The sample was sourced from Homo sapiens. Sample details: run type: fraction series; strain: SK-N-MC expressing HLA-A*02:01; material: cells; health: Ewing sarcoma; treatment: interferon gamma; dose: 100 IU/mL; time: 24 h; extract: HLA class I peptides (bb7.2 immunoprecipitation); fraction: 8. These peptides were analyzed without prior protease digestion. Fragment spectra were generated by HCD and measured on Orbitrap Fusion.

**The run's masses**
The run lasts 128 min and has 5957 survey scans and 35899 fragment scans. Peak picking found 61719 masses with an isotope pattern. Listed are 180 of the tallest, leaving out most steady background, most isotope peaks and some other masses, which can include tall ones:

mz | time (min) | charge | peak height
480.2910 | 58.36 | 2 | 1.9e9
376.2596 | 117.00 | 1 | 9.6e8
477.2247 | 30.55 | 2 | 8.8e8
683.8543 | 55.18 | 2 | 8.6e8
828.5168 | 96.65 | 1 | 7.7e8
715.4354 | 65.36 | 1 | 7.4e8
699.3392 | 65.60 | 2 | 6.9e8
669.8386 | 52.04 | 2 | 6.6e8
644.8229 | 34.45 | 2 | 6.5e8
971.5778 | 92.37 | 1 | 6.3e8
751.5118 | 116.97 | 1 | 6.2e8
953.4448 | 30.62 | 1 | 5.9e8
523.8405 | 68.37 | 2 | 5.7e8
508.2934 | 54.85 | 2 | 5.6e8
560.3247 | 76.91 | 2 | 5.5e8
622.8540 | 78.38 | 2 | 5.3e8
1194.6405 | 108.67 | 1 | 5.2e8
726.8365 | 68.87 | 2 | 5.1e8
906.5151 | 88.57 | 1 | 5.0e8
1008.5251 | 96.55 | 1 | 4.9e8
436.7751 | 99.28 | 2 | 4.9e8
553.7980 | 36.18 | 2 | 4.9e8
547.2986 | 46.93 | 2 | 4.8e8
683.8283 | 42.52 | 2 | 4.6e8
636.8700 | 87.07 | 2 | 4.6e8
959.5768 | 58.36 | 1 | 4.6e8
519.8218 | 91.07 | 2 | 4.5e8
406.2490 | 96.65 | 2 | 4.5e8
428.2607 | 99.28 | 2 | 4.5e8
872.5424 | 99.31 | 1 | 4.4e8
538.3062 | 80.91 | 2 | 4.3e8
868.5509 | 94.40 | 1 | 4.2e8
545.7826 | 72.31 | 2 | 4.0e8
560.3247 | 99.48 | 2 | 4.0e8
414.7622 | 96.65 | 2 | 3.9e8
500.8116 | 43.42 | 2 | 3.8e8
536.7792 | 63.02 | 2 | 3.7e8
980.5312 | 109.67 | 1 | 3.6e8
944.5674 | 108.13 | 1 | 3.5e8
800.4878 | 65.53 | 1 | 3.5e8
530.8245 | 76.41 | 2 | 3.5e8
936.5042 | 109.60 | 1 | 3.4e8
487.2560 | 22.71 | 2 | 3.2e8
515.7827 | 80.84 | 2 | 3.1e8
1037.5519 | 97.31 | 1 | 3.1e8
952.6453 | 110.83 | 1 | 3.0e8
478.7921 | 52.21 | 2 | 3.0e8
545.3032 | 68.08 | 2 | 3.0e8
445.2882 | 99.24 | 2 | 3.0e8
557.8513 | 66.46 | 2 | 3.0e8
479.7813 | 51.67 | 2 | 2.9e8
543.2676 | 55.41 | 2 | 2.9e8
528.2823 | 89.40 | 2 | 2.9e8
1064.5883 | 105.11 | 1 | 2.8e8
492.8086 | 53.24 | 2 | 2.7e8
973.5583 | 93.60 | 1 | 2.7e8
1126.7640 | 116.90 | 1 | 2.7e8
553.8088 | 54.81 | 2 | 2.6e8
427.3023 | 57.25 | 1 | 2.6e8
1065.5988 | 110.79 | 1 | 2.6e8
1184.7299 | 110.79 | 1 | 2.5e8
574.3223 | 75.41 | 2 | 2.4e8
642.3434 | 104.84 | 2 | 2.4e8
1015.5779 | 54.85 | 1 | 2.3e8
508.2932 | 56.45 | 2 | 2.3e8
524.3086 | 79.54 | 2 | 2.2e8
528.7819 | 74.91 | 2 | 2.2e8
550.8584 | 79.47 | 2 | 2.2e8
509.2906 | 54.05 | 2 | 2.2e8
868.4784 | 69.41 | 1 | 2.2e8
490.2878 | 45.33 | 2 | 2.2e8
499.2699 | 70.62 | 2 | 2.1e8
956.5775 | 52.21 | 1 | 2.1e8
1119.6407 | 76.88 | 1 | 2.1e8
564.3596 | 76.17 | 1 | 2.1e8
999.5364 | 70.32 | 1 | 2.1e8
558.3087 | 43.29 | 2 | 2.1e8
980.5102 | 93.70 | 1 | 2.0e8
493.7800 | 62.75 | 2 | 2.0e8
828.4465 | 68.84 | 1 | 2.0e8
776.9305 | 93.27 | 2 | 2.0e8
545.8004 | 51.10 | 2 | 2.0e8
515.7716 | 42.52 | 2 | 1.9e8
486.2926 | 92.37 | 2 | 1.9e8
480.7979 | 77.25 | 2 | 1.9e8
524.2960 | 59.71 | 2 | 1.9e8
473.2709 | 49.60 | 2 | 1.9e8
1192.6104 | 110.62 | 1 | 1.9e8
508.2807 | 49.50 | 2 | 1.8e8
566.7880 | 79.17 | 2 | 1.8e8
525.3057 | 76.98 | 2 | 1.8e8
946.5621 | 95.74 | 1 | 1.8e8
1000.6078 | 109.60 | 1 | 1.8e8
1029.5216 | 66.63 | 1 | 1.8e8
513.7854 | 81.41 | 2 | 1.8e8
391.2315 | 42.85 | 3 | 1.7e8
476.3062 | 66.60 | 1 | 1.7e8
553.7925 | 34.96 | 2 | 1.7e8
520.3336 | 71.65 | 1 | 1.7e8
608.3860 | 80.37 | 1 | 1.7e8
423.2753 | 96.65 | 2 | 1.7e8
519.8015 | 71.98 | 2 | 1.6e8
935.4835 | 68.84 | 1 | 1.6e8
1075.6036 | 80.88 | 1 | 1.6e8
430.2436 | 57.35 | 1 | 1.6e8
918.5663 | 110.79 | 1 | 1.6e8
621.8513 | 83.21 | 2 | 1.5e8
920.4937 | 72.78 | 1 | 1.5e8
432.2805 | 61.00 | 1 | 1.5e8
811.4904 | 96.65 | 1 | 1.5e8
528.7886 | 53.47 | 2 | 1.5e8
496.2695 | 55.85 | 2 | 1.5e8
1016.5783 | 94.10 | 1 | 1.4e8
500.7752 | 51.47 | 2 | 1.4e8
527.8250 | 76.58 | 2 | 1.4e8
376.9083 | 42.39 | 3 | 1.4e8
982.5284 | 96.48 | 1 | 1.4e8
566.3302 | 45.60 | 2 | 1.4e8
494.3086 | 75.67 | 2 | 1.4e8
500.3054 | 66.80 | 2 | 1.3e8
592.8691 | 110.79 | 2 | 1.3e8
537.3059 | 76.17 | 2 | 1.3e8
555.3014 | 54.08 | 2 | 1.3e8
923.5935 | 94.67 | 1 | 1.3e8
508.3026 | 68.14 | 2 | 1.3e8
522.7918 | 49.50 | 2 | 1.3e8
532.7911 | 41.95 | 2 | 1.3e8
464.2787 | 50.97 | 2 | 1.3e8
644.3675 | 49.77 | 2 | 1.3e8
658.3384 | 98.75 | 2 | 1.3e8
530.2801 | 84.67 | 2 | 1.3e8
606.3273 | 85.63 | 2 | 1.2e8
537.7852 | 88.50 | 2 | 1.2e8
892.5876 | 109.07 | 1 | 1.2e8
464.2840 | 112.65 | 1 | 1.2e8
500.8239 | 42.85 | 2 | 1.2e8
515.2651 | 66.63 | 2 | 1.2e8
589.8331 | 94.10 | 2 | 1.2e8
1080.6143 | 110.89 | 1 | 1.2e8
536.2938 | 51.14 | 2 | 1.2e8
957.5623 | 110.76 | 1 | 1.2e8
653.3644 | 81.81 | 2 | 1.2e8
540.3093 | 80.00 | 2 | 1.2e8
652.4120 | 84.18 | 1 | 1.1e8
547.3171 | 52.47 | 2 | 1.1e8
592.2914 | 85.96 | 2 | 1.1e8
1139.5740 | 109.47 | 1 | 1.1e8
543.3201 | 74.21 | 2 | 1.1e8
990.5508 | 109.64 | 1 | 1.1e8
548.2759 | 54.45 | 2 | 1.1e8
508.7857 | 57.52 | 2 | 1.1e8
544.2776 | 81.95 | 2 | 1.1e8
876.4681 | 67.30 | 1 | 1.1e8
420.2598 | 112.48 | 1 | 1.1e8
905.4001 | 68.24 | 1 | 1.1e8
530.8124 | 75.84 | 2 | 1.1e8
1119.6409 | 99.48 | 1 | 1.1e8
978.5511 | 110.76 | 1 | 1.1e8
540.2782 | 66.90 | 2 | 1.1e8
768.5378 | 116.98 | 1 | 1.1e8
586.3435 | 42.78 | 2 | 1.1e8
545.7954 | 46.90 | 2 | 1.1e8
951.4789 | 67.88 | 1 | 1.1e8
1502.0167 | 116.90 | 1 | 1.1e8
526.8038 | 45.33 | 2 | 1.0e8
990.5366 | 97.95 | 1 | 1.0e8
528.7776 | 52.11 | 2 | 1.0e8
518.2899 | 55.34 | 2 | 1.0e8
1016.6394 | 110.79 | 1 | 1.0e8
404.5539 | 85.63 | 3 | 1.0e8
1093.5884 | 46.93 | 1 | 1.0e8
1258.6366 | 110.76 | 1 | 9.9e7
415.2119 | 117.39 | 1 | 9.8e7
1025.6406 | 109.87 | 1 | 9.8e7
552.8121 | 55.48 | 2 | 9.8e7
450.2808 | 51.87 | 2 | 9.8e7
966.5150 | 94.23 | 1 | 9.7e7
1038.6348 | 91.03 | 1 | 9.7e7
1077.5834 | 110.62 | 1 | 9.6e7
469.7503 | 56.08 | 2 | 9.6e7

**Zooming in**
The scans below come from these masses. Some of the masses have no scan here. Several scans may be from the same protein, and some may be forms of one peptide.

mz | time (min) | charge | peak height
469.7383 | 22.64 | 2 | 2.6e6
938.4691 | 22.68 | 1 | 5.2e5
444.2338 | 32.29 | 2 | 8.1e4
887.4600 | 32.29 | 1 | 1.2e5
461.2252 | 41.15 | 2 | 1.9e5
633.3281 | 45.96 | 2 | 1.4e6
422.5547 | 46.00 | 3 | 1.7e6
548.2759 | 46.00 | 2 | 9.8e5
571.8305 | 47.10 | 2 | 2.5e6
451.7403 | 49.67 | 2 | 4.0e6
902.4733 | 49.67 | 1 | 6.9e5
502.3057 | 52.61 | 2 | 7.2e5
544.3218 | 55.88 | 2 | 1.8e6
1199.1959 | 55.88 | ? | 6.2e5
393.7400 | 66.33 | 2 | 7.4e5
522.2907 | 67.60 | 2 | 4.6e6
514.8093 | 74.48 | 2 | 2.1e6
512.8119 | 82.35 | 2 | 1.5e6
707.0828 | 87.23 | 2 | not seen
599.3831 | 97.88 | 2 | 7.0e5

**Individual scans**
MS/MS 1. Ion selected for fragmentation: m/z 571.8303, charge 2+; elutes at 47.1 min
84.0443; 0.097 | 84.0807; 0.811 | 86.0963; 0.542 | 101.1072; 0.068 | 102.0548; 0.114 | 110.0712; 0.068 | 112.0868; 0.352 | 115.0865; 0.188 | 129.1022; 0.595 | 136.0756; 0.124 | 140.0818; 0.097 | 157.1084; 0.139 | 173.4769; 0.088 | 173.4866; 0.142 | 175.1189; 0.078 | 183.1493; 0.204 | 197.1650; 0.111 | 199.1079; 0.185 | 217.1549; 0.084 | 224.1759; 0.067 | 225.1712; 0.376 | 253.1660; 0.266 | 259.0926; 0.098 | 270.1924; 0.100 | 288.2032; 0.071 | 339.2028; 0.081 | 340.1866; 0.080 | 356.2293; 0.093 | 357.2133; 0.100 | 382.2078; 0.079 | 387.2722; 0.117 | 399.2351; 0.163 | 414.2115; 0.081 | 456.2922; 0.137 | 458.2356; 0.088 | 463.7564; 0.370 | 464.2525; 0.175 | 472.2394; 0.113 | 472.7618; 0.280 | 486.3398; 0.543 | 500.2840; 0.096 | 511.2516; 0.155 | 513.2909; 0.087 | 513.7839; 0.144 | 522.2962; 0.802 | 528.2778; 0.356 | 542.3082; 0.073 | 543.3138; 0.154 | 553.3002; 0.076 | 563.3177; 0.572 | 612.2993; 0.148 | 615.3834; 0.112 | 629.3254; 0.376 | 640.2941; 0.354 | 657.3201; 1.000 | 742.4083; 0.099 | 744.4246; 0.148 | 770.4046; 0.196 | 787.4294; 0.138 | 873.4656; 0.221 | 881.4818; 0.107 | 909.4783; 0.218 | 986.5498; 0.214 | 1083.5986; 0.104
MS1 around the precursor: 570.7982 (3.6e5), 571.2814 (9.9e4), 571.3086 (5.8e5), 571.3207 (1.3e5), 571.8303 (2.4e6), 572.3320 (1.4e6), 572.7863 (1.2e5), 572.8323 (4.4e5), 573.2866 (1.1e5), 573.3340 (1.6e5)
Shortlist:
- RIEEEIRVV (confident)
From: Plectin (PLEC, Q15149)
Fragment ions: 84.0443 -> Imm-E-H2O, 86.0963 -> Imm-L/I, 102.0548 -> Imm-E, 112.0868 -> Imm-R-NH3, 217.1549 -> y2, 253.1660 -> b2-NH3, 259.0926 -> int EE, 270.1924 -> b2, 356.2293 -> y3-NH3, 382.2078 -> b3-NH3, 399.2351 -> b3, 463.7564 -> b7(2+), 486.3398 -> y4, 500.2840 -> a4, 511.2516 -> b4-NH3, 513.2909 -> b8(2+), 528.2778 -> b4, 563.3177 -> precursor-NH3(2+), 615.3834 -> y5, 629.3254 -> a5, 640.2941 -> b5-NH3, 657.3201 -> b5, 742.4083 -> a6, 744.4246 -> y6, 770.4046 -> b6, 873.4656 -> y7, 909.4783 -> b7-NH3, 986.5498 -> y8

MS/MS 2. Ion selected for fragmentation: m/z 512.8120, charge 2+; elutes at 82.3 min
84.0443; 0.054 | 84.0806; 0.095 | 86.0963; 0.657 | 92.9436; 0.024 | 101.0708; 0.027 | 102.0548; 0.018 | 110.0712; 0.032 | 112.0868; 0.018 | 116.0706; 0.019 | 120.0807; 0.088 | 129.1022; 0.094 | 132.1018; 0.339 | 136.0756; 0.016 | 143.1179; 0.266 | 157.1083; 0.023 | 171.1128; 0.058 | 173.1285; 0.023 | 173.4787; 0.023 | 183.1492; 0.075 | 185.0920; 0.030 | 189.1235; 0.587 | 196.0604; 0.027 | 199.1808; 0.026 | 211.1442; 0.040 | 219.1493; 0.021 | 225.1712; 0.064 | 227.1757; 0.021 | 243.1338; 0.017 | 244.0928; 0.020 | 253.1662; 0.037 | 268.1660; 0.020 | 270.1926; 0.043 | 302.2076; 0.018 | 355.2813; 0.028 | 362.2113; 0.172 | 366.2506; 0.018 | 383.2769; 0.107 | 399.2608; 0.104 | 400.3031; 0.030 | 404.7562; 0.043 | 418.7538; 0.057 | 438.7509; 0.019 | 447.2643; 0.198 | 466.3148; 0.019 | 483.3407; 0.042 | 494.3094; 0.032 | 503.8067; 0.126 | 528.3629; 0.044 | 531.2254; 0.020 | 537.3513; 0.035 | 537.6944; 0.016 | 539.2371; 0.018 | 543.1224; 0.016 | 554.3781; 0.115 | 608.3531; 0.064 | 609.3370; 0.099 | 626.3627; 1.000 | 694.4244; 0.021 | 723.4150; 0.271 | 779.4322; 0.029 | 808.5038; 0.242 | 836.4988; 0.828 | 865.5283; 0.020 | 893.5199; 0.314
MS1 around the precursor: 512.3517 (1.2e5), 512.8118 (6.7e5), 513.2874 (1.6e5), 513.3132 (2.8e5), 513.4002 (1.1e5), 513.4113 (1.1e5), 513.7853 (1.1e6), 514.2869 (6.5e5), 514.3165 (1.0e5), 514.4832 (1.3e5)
Shortlist:
- RLLQDPLGL (confident)
From: Regulator of G-protein signaling 14 (RGS14, O43566)
Fragment ions: 84.0443 -> Imm-Q-NH3, 86.0963 -> Imm-L/I, 101.0708 -> Imm-Q, 112.0868 -> Imm-R-NH3, 132.1018 -> y1, 171.1128 -> y2-H2O, 183.1492 -> int PL-CO, 189.1235 -> y2, 199.1808 -> int LL-CO, 211.1442 -> int PL, 227.1757 -> int LL, 244.0928 -> int QD, 253.1662 -> b2-NH3, 268.1660 -> int PLG, 270.1926 -> b2, 302.2076 -> y3, 355.2813 -> a3, 362.2113 -> b6(2+), 366.2506 -> b3-NH3, 383.2769 -> b3, 399.2608 -> y4, 418.7538 -> b7(2+), 438.7509 -> b8-NH3(2+), 447.2643 -> b8(2+), 494.3094 -> b4-NH3, 503.8067 -> precursor-H2O(2+), 608.3531 -> b5-H2O, 609.3370 -> b5-NH3, 626.3627 -> b5, 723.4150 -> b6, 808.5038 -> a7, 836.4988 -> b7, 865.5283 -> a8, 893.5199 -> b8

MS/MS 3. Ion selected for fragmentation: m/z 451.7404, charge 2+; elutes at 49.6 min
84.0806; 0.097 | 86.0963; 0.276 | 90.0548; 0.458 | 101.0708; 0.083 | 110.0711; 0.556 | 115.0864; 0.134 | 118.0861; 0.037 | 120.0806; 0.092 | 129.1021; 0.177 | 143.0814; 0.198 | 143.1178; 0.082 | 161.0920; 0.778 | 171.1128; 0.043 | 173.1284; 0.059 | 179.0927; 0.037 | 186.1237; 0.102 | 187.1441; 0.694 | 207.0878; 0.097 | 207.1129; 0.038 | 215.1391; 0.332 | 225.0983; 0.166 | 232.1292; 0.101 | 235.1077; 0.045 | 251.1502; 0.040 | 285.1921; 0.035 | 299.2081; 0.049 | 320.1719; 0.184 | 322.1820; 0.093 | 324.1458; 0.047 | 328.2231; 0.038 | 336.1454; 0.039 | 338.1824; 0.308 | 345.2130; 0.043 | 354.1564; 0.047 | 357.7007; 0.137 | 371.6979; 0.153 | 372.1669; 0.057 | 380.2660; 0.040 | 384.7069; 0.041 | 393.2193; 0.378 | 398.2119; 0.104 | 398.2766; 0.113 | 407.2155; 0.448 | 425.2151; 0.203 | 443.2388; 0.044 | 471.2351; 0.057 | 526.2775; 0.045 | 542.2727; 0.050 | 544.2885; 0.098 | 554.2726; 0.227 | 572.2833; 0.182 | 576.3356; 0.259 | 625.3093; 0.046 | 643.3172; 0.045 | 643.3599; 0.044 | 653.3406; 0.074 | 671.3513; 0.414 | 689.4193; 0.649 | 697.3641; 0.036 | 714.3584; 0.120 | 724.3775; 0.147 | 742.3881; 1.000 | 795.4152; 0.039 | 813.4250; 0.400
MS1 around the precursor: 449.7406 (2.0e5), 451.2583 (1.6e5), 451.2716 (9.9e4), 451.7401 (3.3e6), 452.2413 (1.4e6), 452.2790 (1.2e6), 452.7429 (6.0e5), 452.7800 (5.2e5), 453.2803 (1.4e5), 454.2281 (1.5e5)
Shortlist:
- SLHSFVAAA (probable)
From: Plectin (PLEC, Q15149)
Fragment ions: 86.0963 -> Imm-L/I, 90.0548 -> y1, 110.0711 -> Imm-H, 120.0806 -> Imm-F, 143.0814 -> y2-H2O, 143.1178 -> int VA-CO, 161.0920 -> y2, 171.1128 -> int VA, 173.1284 -> a2, 207.0878 -> int HS-H2O, 207.1129 -> int SF-CO, 225.0983 -> int HS, 232.1292 -> y3, 235.1077 -> int SF, 251.1502 -> int LH, 320.1719 -> b3-H2O, 338.1824 -> b3, 354.1564 -> int HSF-H2O, 371.6979 -> b7(2+), 372.1669 -> int HSF, 398.2119 -> b8-H2O(2+), 407.2155 -> b8(2+), 425.2151 -> b4, 471.2351 -> int HSFV, 544.2885 -> a5, 554.2726 -> b5-H2O, 572.2833 -> b5, 643.3599 -> a6, 653.3406 -> b6-H2O, 671.3513 -> b6, 724.3775 -> b7-H2O, 742.3881 -> b7, 795.4152 -> b8-H2O, 813.4250 -> b8

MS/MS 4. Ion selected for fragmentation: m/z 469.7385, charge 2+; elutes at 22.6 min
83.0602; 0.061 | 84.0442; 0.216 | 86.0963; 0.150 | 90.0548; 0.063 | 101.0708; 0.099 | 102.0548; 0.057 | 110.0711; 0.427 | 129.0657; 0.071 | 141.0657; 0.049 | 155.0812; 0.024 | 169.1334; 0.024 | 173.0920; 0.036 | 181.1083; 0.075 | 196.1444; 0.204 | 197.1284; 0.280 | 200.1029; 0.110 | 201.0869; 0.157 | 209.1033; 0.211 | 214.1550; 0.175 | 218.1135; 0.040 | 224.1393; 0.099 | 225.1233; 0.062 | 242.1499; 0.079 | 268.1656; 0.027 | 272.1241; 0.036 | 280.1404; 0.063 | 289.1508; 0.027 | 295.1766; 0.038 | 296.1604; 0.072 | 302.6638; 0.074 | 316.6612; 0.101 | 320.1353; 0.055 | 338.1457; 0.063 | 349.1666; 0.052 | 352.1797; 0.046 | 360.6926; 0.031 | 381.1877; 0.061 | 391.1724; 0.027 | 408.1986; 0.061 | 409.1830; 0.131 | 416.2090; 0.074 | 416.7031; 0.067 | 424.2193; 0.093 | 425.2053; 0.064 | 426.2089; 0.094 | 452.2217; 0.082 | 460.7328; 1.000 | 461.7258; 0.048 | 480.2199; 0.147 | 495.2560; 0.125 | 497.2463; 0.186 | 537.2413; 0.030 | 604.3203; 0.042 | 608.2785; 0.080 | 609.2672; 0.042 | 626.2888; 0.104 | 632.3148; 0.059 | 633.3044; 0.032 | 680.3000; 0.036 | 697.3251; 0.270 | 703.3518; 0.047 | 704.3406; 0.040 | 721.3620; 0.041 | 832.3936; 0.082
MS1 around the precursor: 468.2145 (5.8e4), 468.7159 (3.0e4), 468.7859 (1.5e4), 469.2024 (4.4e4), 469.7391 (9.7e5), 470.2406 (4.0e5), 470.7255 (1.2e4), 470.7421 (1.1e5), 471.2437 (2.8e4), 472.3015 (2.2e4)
Shortlist:
- QLAEAHAQA (confident)
From: Plectin (PLEC, Q15149)
Fragment ions: 84.0442 -> Imm-E-H2O, 86.0963 -> Imm-L/I, 90.0548 -> y1, 101.0708 -> a1, 102.0548 -> Imm-E, 110.0711 -> Imm-H, 181.1083 -> int AH-CO, 200.1029 -> y2-H2O, 201.0869 -> y2-NH3, 209.1033 -> int AH, 214.1550 -> a2, 218.1135 -> y2, 224.1393 -> b2-H2O, 225.1233 -> b2-NH3, 242.1499 -> b2, 272.1241 -> y3-NH3, 280.1404 -> int AHA, 289.1508 -> y3, 295.1766 -> b3-H2O, 296.1604 -> b3-NH3, 316.6612 -> b6-H2O(2+), 320.1353 -> int EAH-H2O, 338.1457 -> int EAH, 349.1666 -> y7(2+), 352.1797 -> b7-H2O(2+), 408.1986 -> y4-H2O, 409.1830 -> y4-NH3, 416.2090 -> b8-H2O(2+), 416.7031 -> b8-NH3(2+), 424.2193 -> b4-H2O, 425.2053 -> b4-NH3, 426.2089 -> y4, 460.7328 -> precursor-H2O(2+), 480.2199 -> y5-NH3, 495.2560 -> b5-H2O, 497.2463 -> y5, 608.2785 -> y6-H2O, 609.2672 -> y6-NH3, 626.2888 -> y6, 632.3148 -> b6-H2O, 633.3044 -> b6-NH3, 680.3000 -> y7-NH3, 697.3251 -> y7, 703.3518 -> b7-H2O, 704.3406 -> b7-NH3, 721.3620 -> b7, 832.3936 -> b8-NH3

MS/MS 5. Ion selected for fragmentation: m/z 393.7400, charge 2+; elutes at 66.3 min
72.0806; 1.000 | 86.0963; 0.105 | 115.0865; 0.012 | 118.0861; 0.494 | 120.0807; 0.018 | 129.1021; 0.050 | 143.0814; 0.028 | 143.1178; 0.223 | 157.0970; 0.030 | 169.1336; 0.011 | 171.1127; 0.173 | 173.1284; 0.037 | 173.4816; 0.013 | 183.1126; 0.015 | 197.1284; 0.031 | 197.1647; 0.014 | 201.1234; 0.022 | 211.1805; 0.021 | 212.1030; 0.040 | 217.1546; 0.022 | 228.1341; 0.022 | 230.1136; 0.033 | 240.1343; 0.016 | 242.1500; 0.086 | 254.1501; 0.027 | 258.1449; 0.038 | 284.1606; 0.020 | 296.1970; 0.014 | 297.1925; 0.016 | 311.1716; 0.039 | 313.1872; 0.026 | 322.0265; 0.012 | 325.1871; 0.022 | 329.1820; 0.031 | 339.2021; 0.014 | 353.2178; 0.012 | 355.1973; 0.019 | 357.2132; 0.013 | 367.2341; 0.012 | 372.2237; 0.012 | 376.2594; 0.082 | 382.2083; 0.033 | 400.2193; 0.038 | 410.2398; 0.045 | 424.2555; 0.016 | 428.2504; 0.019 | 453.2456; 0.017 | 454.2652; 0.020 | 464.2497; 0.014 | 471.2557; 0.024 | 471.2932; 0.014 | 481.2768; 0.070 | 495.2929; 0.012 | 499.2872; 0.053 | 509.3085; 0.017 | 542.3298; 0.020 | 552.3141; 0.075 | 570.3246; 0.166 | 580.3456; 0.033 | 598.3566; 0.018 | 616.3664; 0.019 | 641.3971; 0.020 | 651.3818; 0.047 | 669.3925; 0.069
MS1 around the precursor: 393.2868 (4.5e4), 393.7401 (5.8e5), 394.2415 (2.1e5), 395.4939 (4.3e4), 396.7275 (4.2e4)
Shortlist:
- AVAASLGVV (possible)
- VAAAVSAVV (unlikely)
- GIATQVVV (unlikely)
The evidence is split between these peptides.
From: Protocadherin-16 (DCHS1, Q96JQ0), if the peptide is right
Fragment ions, assuming the first: 72.0806 -> Imm-V, 86.0963 -> Imm-L/I, 115.0865 -> int AA-CO, 118.0861 -> y1, 129.1021 -> int GV-CO, 143.0814 -> int AA, 143.1178 -> a2, 157.0970 -> int GV, 171.1127 -> b2, 173.1284 -> int SL-CO, 183.1126 -> int SL-H2O, 201.1234 -> int SL, 212.1030 -> int AAS-H2O, 217.1546 -> y2, 230.1136 -> int AAS, 240.1343 -> int SLG-H2O, 242.1500 -> b3, 258.1449 -> int SLG, 313.1872 -> b4, 329.1820 -> int VAAS, 357.2132 -> int SLGV, 372.2237 -> a5, 382.2083 -> b5-H2O, 400.2193 -> b5, 495.2929 -> b6-H2O, 542.3298 -> a7, 552.3141 -> b7-H2O, 570.3246 -> b7, 598.3566 -> y7-H2O, 616.3664 -> y7, 641.3971 -> a8, 651.3818 -> b8-H2O, 669.3925 -> b8

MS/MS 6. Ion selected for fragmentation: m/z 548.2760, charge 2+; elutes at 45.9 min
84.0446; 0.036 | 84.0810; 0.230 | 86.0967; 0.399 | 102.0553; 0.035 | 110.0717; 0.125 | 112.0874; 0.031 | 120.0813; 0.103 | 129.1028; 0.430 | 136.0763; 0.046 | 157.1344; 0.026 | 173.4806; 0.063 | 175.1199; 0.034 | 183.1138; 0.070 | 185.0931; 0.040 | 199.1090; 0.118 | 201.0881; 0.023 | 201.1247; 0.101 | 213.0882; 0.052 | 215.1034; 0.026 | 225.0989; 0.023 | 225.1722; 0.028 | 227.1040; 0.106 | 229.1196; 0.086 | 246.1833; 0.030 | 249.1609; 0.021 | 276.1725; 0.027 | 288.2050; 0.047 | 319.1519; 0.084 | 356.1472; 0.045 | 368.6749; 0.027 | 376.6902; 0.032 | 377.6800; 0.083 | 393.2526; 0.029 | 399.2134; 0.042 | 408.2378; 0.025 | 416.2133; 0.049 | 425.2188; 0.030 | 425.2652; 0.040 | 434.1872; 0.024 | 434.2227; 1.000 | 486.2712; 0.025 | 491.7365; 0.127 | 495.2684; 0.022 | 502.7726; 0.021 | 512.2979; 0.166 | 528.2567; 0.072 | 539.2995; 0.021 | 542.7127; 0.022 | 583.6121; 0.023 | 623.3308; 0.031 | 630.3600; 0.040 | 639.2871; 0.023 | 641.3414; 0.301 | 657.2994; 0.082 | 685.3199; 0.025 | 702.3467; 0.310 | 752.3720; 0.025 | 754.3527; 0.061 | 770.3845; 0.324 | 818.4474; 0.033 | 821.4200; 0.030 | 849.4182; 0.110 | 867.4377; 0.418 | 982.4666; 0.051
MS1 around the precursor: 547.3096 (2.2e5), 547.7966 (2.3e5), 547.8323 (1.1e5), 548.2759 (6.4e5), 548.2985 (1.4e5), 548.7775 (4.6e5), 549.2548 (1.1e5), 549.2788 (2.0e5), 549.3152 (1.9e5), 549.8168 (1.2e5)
Shortlist:
- IDPEESHRL (confident)
From: Plectin (PLEC, Q15149)
Fragment ions: 84.0446 -> Imm-E-H2O, 86.0967 -> Imm-L/I, 102.0553 -> Imm-E, 110.0717 -> Imm-H, 112.0874 -> Imm-R-NH3, 185.0931 -> int DP-CO, 199.1090 -> int PE-CO, 201.1247 -> a2, 213.0882 -> int DP, 225.0989 -> int SH, 227.1040 -> int PE, 229.1196 -> b2, 288.2050 -> y2, 356.1472 -> int PEE, 376.6902 -> y6-H2O(2+), 408.2378 -> y3-NH3, 425.2188 -> y7-H2O(2+), 425.2652 -> y3, 434.2227 -> y7(2+), 491.7365 -> y8(2+), 495.2684 -> y4-NH3, 512.2979 -> y4, 623.3308 -> y5-H2O, 641.3414 -> y5, 752.3720 -> y6-H2O, 770.3845 -> y6, 867.4377 -> y7, 982.4666 -> y8
Probably mixed in: RLSETDFKV (2+), giving 246.1833 -> y2, 393.2526 -> y3, 486.2712 -> b4, 702.3467 -> b6, 849.4182 -> b7

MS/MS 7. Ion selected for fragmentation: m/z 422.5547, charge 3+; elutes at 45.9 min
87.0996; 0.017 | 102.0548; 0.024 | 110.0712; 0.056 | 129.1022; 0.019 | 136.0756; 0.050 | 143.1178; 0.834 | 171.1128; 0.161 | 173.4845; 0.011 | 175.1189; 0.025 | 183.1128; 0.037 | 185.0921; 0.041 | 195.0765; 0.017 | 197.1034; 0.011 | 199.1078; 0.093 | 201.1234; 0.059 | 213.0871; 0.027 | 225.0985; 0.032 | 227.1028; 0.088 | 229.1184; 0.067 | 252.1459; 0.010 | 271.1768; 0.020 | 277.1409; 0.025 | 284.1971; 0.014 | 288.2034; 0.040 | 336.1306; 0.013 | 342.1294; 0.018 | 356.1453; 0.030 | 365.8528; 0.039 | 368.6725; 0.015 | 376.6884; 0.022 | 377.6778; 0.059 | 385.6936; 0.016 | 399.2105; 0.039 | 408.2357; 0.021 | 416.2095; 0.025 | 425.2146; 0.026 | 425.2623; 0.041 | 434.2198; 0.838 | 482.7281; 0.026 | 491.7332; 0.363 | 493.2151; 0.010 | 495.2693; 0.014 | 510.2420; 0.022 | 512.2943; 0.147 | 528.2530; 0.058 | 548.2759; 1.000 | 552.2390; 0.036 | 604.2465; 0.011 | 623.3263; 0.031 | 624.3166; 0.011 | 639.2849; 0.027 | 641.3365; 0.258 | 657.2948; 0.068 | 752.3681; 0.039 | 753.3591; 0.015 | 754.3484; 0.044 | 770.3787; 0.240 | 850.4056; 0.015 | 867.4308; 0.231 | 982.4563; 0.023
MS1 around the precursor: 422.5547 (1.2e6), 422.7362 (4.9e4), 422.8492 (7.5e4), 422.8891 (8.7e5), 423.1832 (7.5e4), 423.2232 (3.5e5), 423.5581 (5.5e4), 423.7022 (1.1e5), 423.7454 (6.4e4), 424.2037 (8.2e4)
Compared with scan 6, the neutral mass is about 170.10 Da heavier. The peaks in common include scan 6's y3, y4, y5, y6, y7, y7(2+), y8 and y8(2+).
Shortlist:
- GIIDPEESHRL (confident)
From: Plectin (PLEC, Q15149)
Fragment ions: 102.0548 -> Imm-E, 110.0712 -> Imm-H, 143.1178 -> a2, 171.1128 -> b2, 185.0921 -> int DP-CO, 197.1034 -> int SH-CO, 199.1078 -> int PE-CO, 201.1234 -> int ID-CO, 213.0871 -> int DP, 225.0985 -> int SH, 227.1028 -> int PE, 229.1184 -> int ID, 271.1768 -> y2-NH3, 284.1971 -> b3, 288.2034 -> y2, 342.1294 -> int DPE, 356.1453 -> int PEE, 365.8528 -> y9(3+), 376.6884 -> y6-H2O(2+), 385.6936 -> y6(2+), 408.2357 -> y3-NH3, 425.2146 -> y7-H2O(2+), 425.2623 -> y3, 434.2198 -> y7(2+), 482.7281 -> y8-H2O(2+), 491.7332 -> y8(2+), 495.2693 -> y4-NH3, 510.2420 -> int ESHR, 512.2943 -> y4, 548.2759 -> y9(2+), 623.3263 -> y5-H2O, 624.3166 -> y5-NH3, 641.3365 -> y5, 752.3681 -> y6-H2O, 753.3591 -> y6-NH3, 770.3787 -> y6, 850.4056 -> y7-NH3, 867.4308 -> y7, 982.4563 -> y8

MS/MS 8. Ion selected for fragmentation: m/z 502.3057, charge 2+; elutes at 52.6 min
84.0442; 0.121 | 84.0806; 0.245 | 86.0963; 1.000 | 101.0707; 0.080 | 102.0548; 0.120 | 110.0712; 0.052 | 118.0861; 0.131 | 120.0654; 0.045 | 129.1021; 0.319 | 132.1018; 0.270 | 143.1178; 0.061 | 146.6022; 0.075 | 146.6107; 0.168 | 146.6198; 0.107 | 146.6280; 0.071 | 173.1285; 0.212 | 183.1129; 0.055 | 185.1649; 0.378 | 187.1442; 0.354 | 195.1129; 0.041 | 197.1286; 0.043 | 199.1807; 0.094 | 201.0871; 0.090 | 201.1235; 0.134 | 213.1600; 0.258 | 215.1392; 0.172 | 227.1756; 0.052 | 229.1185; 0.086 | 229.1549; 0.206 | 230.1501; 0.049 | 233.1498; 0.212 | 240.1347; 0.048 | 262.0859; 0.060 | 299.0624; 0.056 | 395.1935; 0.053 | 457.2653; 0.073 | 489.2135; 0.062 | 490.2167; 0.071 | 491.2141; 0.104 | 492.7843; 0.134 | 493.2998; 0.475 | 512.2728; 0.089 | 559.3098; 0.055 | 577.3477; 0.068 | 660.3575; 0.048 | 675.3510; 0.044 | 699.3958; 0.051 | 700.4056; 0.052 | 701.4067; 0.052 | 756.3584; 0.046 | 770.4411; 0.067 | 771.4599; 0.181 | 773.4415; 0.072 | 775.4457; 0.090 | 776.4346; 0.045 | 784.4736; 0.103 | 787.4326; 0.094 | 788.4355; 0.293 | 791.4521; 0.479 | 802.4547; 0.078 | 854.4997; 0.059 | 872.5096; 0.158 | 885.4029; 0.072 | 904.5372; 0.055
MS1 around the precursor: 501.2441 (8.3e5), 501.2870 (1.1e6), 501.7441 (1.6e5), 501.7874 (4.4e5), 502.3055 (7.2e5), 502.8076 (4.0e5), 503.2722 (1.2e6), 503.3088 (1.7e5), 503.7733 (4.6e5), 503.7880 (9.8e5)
Shortlist:
- VITLSKETL (probable)
From: Zinc finger and BTB domain-containing protein 24 (ZBTB24, O43167)
Fragment ions: 84.0442 -> Imm-E-H2O, 84.0806 -> Imm-K-NH3, 86.0963 -> Imm-L/I, 102.0548 -> Imm-E, 132.1018 -> y1, 173.1285 -> int LS-CO, 183.1129 -> int LS-H2O, 185.1649 -> a2, 201.1235 -> int LS, 213.1600 -> b2, 215.1392 -> y2-H2O, 233.1498 -> y2, 493.2998 -> precursor-H2O(2+), 559.3098 -> y5-H2O, 771.4599 -> b7, 773.4415 -> y7-H2O, 791.4521 -> y7, 854.4997 -> b8-H2O, 872.5096 -> b8, 904.5372 -> y8

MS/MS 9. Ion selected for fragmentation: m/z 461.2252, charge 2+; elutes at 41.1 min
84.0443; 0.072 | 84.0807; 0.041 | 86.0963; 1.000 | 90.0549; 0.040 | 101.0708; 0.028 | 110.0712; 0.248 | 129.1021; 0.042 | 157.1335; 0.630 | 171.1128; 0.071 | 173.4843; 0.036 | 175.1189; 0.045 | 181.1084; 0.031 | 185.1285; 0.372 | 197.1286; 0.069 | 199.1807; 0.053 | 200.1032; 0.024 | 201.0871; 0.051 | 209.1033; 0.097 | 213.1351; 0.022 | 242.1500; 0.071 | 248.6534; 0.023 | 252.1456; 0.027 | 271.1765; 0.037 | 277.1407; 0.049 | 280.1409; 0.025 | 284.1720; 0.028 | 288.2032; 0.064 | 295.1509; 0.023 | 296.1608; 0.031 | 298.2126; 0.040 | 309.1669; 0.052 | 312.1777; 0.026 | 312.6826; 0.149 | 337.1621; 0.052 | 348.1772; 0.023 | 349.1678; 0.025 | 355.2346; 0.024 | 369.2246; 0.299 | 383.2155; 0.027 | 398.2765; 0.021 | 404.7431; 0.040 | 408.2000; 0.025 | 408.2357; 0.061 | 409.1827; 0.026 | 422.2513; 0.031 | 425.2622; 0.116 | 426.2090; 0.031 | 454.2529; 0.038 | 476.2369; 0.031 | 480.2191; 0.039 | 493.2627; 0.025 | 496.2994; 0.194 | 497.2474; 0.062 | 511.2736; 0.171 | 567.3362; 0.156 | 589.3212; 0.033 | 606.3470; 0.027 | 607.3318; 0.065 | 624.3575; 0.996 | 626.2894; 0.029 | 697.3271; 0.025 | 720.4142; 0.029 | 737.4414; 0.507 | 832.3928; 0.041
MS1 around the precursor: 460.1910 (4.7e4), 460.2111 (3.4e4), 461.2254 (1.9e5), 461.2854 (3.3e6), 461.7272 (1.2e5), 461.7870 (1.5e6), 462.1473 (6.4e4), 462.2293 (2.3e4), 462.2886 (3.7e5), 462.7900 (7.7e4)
Against scan 4, the neutral mass is about 17.03 Da lighter. The peaks in common include that scan's y1, y4, y5, y6, y7 and y7(2+).
Shortlist:
- [Gln->pyro-Glu]-QLAEAHAQA (confident)
From: Plectin (PLEC, Q15149)
Fragment ions: 84.0443 -> a1, 86.0963 -> Imm-L/I, 90.0549 -> y1, 101.0708 -> Imm-Q, 110.0712 -> Imm-H, 197.1286 -> a2, 200.1032 -> y2-H2O, 201.0871 -> y2-NH3, 280.1409 -> int AHA, 296.1608 -> b3, 337.1621 -> int HAQ, 349.1678 -> y7(2+), 408.2000 -> y4-H2O, 409.1827 -> y4-NH3, 426.2090 -> y4, 480.2191 -> y5-NH3, 497.2474 -> y5, 626.2894 -> y6, 697.3271 -> y7, 832.3928 -> b8
Probably mixed in: ALLGAAHRL (2+), giving 185.1285 -> b2, 288.2032 -> y2, 298.2126 -> b3, 355.2346 -> b4, 425.2622 -> y3, 496.2994 -> y4, 567.3362 -> y5, 624.3575 -> y6, 737.4414 -> y7

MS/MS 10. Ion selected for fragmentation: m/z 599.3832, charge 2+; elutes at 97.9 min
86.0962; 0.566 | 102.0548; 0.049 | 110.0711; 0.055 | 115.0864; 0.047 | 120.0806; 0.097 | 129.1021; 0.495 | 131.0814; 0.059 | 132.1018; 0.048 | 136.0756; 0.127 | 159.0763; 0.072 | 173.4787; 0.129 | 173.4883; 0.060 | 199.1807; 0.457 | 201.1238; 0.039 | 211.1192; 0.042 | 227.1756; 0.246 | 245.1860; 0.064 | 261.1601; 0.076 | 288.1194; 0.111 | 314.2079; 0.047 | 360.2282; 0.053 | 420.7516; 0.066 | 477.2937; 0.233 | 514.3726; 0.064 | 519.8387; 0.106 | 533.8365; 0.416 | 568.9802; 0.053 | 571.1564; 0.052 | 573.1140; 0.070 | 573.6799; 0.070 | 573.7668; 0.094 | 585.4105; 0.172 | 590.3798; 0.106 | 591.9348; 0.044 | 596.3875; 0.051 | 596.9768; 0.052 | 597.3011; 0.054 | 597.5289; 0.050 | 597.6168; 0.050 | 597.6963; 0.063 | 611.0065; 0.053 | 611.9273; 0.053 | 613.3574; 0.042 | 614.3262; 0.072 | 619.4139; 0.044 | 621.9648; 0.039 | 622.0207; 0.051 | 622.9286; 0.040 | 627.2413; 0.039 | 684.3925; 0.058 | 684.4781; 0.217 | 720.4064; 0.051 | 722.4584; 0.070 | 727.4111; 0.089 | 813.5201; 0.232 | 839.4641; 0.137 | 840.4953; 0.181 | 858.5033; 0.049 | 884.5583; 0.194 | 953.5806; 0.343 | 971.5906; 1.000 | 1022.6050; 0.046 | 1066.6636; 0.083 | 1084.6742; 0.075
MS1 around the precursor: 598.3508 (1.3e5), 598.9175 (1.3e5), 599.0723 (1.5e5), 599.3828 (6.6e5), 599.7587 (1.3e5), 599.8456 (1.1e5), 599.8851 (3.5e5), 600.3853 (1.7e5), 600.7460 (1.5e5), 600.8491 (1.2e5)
Shortlist:
- LLSAEVARLLL (confident)
From: Plectin (PLEC, Q15149)
Fragment ions: 86.0962 -> Imm-L/I, 102.0548 -> Imm-E, 131.0814 -> int SA-CO, 132.1018 -> y1, 159.0763 -> int SA, 199.1807 -> a2, 201.1238 -> int LS, 227.1756 -> b2, 245.1860 -> y2, 288.1194 -> int SAE, 314.2079 -> b3, 420.7516 -> b8(2+), 477.2937 -> b9(2+), 514.3726 -> y4, 533.8365 -> b10(2+), 585.4105 -> y5, 590.3798 -> precursor-H2O(2+), 613.3574 -> b6, 684.3925 -> b7, 684.4781 -> y6, 813.5201 -> y7, 840.4953 -> b8, 884.5583 -> y8, 953.5806 -> b9, 971.5906 -> y9, 1066.6636 -> b10, 1084.6742 -> y10

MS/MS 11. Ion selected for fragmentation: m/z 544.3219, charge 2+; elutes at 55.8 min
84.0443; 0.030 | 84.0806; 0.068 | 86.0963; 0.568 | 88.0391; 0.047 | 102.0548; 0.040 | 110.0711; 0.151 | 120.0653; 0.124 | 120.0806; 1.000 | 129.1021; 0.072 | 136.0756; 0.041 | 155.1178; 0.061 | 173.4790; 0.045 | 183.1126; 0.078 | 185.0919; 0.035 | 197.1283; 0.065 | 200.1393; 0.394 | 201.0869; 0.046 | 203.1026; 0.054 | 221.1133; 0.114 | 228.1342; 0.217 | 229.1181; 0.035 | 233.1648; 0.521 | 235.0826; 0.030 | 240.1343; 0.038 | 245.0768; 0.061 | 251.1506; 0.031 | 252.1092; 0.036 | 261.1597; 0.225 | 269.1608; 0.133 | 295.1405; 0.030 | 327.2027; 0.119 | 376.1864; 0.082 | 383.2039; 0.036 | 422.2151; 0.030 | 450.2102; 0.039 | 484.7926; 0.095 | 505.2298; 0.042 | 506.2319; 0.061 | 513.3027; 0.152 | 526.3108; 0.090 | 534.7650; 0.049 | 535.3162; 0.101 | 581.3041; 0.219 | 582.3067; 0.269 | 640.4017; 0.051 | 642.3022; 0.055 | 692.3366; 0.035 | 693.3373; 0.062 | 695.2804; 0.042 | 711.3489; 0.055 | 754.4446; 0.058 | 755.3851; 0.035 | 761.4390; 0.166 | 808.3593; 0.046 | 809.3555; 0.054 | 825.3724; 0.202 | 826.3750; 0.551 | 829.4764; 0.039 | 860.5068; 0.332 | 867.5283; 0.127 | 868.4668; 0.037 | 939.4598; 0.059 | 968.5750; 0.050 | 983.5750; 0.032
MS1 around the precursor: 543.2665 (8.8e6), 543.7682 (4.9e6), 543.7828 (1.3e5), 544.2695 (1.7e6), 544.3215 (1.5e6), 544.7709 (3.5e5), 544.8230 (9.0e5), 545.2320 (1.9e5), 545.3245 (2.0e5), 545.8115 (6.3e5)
Shortlist:
- NLVEKGILTT (confident)
From: Golgi phosphoprotein 3-like (GOLPH3L, Q9H4A5)
Fragment ions: 84.0443 -> Imm-E-H2O, 84.0806 -> Imm-K-NH3, 86.0963 -> Imm-L/I, 102.0548 -> y1-H2O, 120.0653 -> y1, 200.1393 -> a2, 203.1026 -> y2-H2O, 221.1133 -> y2, 228.1342 -> b2, 327.2027 -> b3, 484.7926 -> b9(2+), 535.3162 -> precursor-H2O(2+), 754.4446 -> b7, 761.4390 -> y7, 860.5068 -> y8, 867.5283 -> b8, 968.5750 -> b9
Probably mixed in: FLDEPTNHL (2+), giving 261.1597 -> b2, 269.1608 -> y2, 376.1864 -> b3, 383.2039 -> y3, 505.2298 -> b4, 581.3041 -> y5, 825.3724 -> y7

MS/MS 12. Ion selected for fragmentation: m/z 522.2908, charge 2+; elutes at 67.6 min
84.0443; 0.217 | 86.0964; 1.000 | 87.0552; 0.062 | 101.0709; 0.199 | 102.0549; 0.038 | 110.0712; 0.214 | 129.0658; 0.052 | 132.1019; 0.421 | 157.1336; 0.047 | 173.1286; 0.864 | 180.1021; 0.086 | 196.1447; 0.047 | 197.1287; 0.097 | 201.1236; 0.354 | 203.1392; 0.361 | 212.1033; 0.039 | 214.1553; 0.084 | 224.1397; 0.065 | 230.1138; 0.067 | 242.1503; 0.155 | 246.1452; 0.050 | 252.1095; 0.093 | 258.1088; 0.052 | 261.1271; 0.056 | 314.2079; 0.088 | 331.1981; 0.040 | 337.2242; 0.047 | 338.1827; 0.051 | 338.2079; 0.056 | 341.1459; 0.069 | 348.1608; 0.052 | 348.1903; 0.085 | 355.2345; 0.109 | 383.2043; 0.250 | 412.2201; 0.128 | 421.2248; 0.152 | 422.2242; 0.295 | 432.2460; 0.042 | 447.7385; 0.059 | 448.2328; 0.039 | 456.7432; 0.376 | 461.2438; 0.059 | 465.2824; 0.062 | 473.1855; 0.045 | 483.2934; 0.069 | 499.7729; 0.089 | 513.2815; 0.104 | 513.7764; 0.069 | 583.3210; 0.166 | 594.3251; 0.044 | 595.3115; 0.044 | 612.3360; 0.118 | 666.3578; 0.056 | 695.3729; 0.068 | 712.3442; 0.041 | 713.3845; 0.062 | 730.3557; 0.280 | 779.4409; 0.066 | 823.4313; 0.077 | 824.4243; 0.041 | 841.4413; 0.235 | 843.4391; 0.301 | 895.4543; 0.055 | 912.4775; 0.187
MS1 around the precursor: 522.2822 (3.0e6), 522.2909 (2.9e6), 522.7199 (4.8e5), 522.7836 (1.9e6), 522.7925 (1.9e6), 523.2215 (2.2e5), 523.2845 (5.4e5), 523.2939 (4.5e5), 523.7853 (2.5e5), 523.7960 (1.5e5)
Shortlist:
- QLLQETQAL (confident)
From: Plectin (PLEC, Q15149)
Fragment ions: 84.0443 -> Imm-E-H2O, 86.0964 -> Imm-L/I, 101.0709 -> a1, 102.0549 -> Imm-E, 132.1019 -> y1, 203.1392 -> y2, 212.1033 -> int TQ-H2O, 214.1553 -> a2, 224.1397 -> b2-H2O, 230.1138 -> int TQ, 242.1503 -> b2, 258.1088 -> int QE, 331.1981 -> y3, 337.2242 -> b3-H2O, 338.2079 -> b3-NH3, 355.2345 -> b3, 432.2460 -> y4, 465.2824 -> b4-H2O, 483.2934 -> b4, 513.2815 -> precursor-H2O(2+), 513.7764 -> precursor-NH3(2+), 594.3251 -> b5-H2O, 595.3115 -> b5-NH3, 612.3360 -> b5, 695.3729 -> b6-H2O, 713.3845 -> b6, 823.4313 -> b7-H2O, 841.4413 -> b7, 895.4543 -> b8-NH3, 912.4775 -> b8
Probably mixed in: SLLM[Oxidation]SIHNI (2+), giving 201.1236 -> b2, 246.1452 -> y2, 314.2079 -> b3, 383.2043 -> y3, 461.2438 -> b4, 583.3210 -> y5, 730.3557 -> y6, 843.4391 -> y7

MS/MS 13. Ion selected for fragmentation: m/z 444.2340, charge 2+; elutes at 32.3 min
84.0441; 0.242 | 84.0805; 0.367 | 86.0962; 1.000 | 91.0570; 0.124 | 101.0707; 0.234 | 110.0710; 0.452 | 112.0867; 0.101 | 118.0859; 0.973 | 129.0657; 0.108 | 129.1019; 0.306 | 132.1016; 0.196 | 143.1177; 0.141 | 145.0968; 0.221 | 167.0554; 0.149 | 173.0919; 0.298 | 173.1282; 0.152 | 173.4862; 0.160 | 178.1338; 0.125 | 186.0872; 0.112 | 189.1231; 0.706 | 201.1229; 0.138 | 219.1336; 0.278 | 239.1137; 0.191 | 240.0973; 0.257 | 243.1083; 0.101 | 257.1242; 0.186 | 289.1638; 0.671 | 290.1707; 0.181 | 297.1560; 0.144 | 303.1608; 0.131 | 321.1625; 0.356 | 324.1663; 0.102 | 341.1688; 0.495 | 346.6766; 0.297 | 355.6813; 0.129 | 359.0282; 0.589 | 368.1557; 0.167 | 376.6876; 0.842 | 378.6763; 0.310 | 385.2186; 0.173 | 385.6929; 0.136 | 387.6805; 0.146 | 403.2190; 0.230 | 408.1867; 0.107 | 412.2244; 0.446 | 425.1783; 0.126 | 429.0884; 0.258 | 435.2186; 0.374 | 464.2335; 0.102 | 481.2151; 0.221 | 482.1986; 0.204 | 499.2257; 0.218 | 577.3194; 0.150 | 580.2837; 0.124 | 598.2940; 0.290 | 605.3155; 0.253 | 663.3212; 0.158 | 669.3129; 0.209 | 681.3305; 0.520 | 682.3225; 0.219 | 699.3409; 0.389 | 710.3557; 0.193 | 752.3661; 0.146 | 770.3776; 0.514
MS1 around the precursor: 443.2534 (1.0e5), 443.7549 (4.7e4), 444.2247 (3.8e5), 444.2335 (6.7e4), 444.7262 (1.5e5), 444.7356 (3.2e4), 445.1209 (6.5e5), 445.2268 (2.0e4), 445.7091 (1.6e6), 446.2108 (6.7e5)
Shortlist:
- QQQGGVTAV (confident)
From: Nuclear transcription factor Y subunit alpha (NFYA, P23511)
Fragment ions: 84.0441 -> Imm-Q-NH3, 101.0707 -> a1, 118.0859 -> y1, 189.1231 -> y2, 239.1137 -> b2-H2O, 240.0973 -> b2-NH3, 243.1083 -> int QGG, 257.1242 -> b2, 290.1707 -> y3, 368.1557 -> b3-NH3, 425.1783 -> b4-NH3, 481.2151 -> b5-H2O, 482.1986 -> b5-NH3, 499.2257 -> b5, 580.2837 -> b6-H2O, 598.2940 -> b6, 681.3305 -> b7-H2O, 699.3409 -> b7, 752.3661 -> b8-H2O, 770.3776 -> b8

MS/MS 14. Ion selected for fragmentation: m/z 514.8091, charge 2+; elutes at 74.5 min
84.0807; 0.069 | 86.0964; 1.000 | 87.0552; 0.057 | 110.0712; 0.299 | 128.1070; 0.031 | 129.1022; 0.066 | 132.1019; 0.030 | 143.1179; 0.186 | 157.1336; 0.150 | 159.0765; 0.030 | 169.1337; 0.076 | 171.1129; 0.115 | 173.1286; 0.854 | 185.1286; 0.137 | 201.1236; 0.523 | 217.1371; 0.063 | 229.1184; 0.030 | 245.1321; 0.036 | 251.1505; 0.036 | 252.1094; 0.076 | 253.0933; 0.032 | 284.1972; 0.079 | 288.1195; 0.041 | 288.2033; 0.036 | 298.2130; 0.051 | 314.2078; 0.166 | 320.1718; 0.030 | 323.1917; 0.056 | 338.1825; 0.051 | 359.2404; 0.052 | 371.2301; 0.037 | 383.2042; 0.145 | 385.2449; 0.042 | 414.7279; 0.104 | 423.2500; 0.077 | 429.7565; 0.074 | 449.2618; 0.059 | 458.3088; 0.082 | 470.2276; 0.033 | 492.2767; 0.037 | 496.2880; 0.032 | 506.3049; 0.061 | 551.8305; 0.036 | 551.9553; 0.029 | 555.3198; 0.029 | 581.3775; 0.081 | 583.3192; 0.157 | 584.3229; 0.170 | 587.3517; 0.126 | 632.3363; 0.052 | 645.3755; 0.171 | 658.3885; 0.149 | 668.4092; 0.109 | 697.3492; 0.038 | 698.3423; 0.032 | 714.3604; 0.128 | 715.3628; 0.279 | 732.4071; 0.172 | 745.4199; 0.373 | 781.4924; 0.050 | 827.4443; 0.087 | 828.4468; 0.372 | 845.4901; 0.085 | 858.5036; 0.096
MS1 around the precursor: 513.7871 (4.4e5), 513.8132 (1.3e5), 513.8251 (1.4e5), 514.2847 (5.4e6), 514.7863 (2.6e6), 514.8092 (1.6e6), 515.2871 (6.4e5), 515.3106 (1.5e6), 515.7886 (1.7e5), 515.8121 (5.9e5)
Shortlist:
- GLLSAEVARL (confident)
From: Plectin (PLEC, Q15149)
Fragment ions: 86.0964 -> Imm-L/I, 132.1019 -> y1, 143.1179 -> a2, 171.1129 -> b2, 284.1972 -> b3, 288.1195 -> int SAE, 288.2033 -> y2, 359.2404 -> y3, 371.2301 -> b4, 385.2449 -> int LLSA, 429.7565 -> y8(2+), 449.2618 -> b9(2+), 458.3088 -> y4, 587.3517 -> y5, 658.3885 -> y6, 745.4199 -> y7, 858.5036 -> y8
Probably mixed in: SLLMSIHNI (2+), giving 201.1236 -> b2, 314.2078 -> b3, 383.2042 -> y3, 496.2880 -> y4, 583.3192 -> y5, 714.3604 -> y6, 827.4443 -> y7

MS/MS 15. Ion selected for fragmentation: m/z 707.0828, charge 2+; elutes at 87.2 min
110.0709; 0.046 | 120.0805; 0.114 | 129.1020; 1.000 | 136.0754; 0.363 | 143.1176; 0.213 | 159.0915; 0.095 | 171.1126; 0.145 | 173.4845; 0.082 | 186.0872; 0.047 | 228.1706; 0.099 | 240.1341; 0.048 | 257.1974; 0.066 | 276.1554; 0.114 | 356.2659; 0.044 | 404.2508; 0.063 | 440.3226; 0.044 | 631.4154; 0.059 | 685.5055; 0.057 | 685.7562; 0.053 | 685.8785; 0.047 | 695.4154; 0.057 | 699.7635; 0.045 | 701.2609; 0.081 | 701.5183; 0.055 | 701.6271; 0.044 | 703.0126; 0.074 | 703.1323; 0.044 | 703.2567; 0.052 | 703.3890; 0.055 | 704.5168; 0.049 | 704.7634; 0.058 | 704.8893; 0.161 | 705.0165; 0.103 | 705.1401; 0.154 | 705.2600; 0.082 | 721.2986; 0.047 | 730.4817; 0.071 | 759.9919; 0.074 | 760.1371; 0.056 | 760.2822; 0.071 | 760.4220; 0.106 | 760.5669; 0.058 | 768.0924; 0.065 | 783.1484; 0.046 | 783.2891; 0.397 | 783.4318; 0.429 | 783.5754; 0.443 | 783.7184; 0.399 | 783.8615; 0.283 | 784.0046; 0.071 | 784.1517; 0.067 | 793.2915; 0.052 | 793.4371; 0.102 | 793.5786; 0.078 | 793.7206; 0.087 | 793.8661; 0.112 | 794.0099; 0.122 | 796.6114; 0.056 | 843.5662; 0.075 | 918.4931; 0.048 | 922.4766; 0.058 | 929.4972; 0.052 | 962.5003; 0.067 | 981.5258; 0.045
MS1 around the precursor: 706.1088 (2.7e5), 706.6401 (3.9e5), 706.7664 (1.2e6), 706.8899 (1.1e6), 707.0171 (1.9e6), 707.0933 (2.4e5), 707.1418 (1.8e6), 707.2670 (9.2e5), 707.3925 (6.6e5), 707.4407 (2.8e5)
Shortlist: unidentified

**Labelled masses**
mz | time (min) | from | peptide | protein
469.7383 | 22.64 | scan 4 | QLAEAHAQA | PLEC
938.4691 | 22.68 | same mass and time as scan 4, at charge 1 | QLAEAHAQA | PLEC
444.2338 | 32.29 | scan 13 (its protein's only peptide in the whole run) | QQQGGVTAV | NFYA (rests on one peptide)
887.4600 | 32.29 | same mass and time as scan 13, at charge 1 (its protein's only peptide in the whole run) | QQQGGVTAV | NFYA (rests on one peptide)
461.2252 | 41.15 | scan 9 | [Gln->pyro-Glu]-QLAEAHAQA | PLEC
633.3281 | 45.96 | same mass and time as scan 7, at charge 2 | GIIDPEESHRL | PLEC
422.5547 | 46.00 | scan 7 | GIIDPEESHRL | PLEC
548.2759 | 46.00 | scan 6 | IDPEESHRL | PLEC
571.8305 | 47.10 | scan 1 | RIEEEIRVV | PLEC
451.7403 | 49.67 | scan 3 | SLHSFVAAA | PLEC
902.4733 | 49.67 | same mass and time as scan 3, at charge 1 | SLHSFVAAA | PLEC
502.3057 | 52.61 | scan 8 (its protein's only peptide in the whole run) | VITLSKETL | ZBTB24 (rests on one peptide)
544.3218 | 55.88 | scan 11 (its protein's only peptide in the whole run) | NLVEKGILTT | GOLPH3L (rests on one peptide)
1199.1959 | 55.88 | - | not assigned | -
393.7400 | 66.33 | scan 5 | AVAASLGVV (only a guess) | DCHS1, if the peptide is right
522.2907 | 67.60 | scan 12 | QLLQETQAL | PLEC
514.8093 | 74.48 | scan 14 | GLLSAEVARL | PLEC
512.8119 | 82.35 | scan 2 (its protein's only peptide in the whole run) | RLLQDPLGL | RGS14 (rests on one peptide)
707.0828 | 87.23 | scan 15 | not assigned | -
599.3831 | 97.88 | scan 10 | LLSAEVARLLL | PLEC

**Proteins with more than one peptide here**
- Scans 1, 3, 4, 6, 7, 9, 10, 12 and 14: 8 peptides of Plectin (PLEC, Q15149). These scans cover residues 754-762, 1511-1519, 1586-1594, 2620-2628, 3850-3861 and 4188-4198 of its 4684 residues.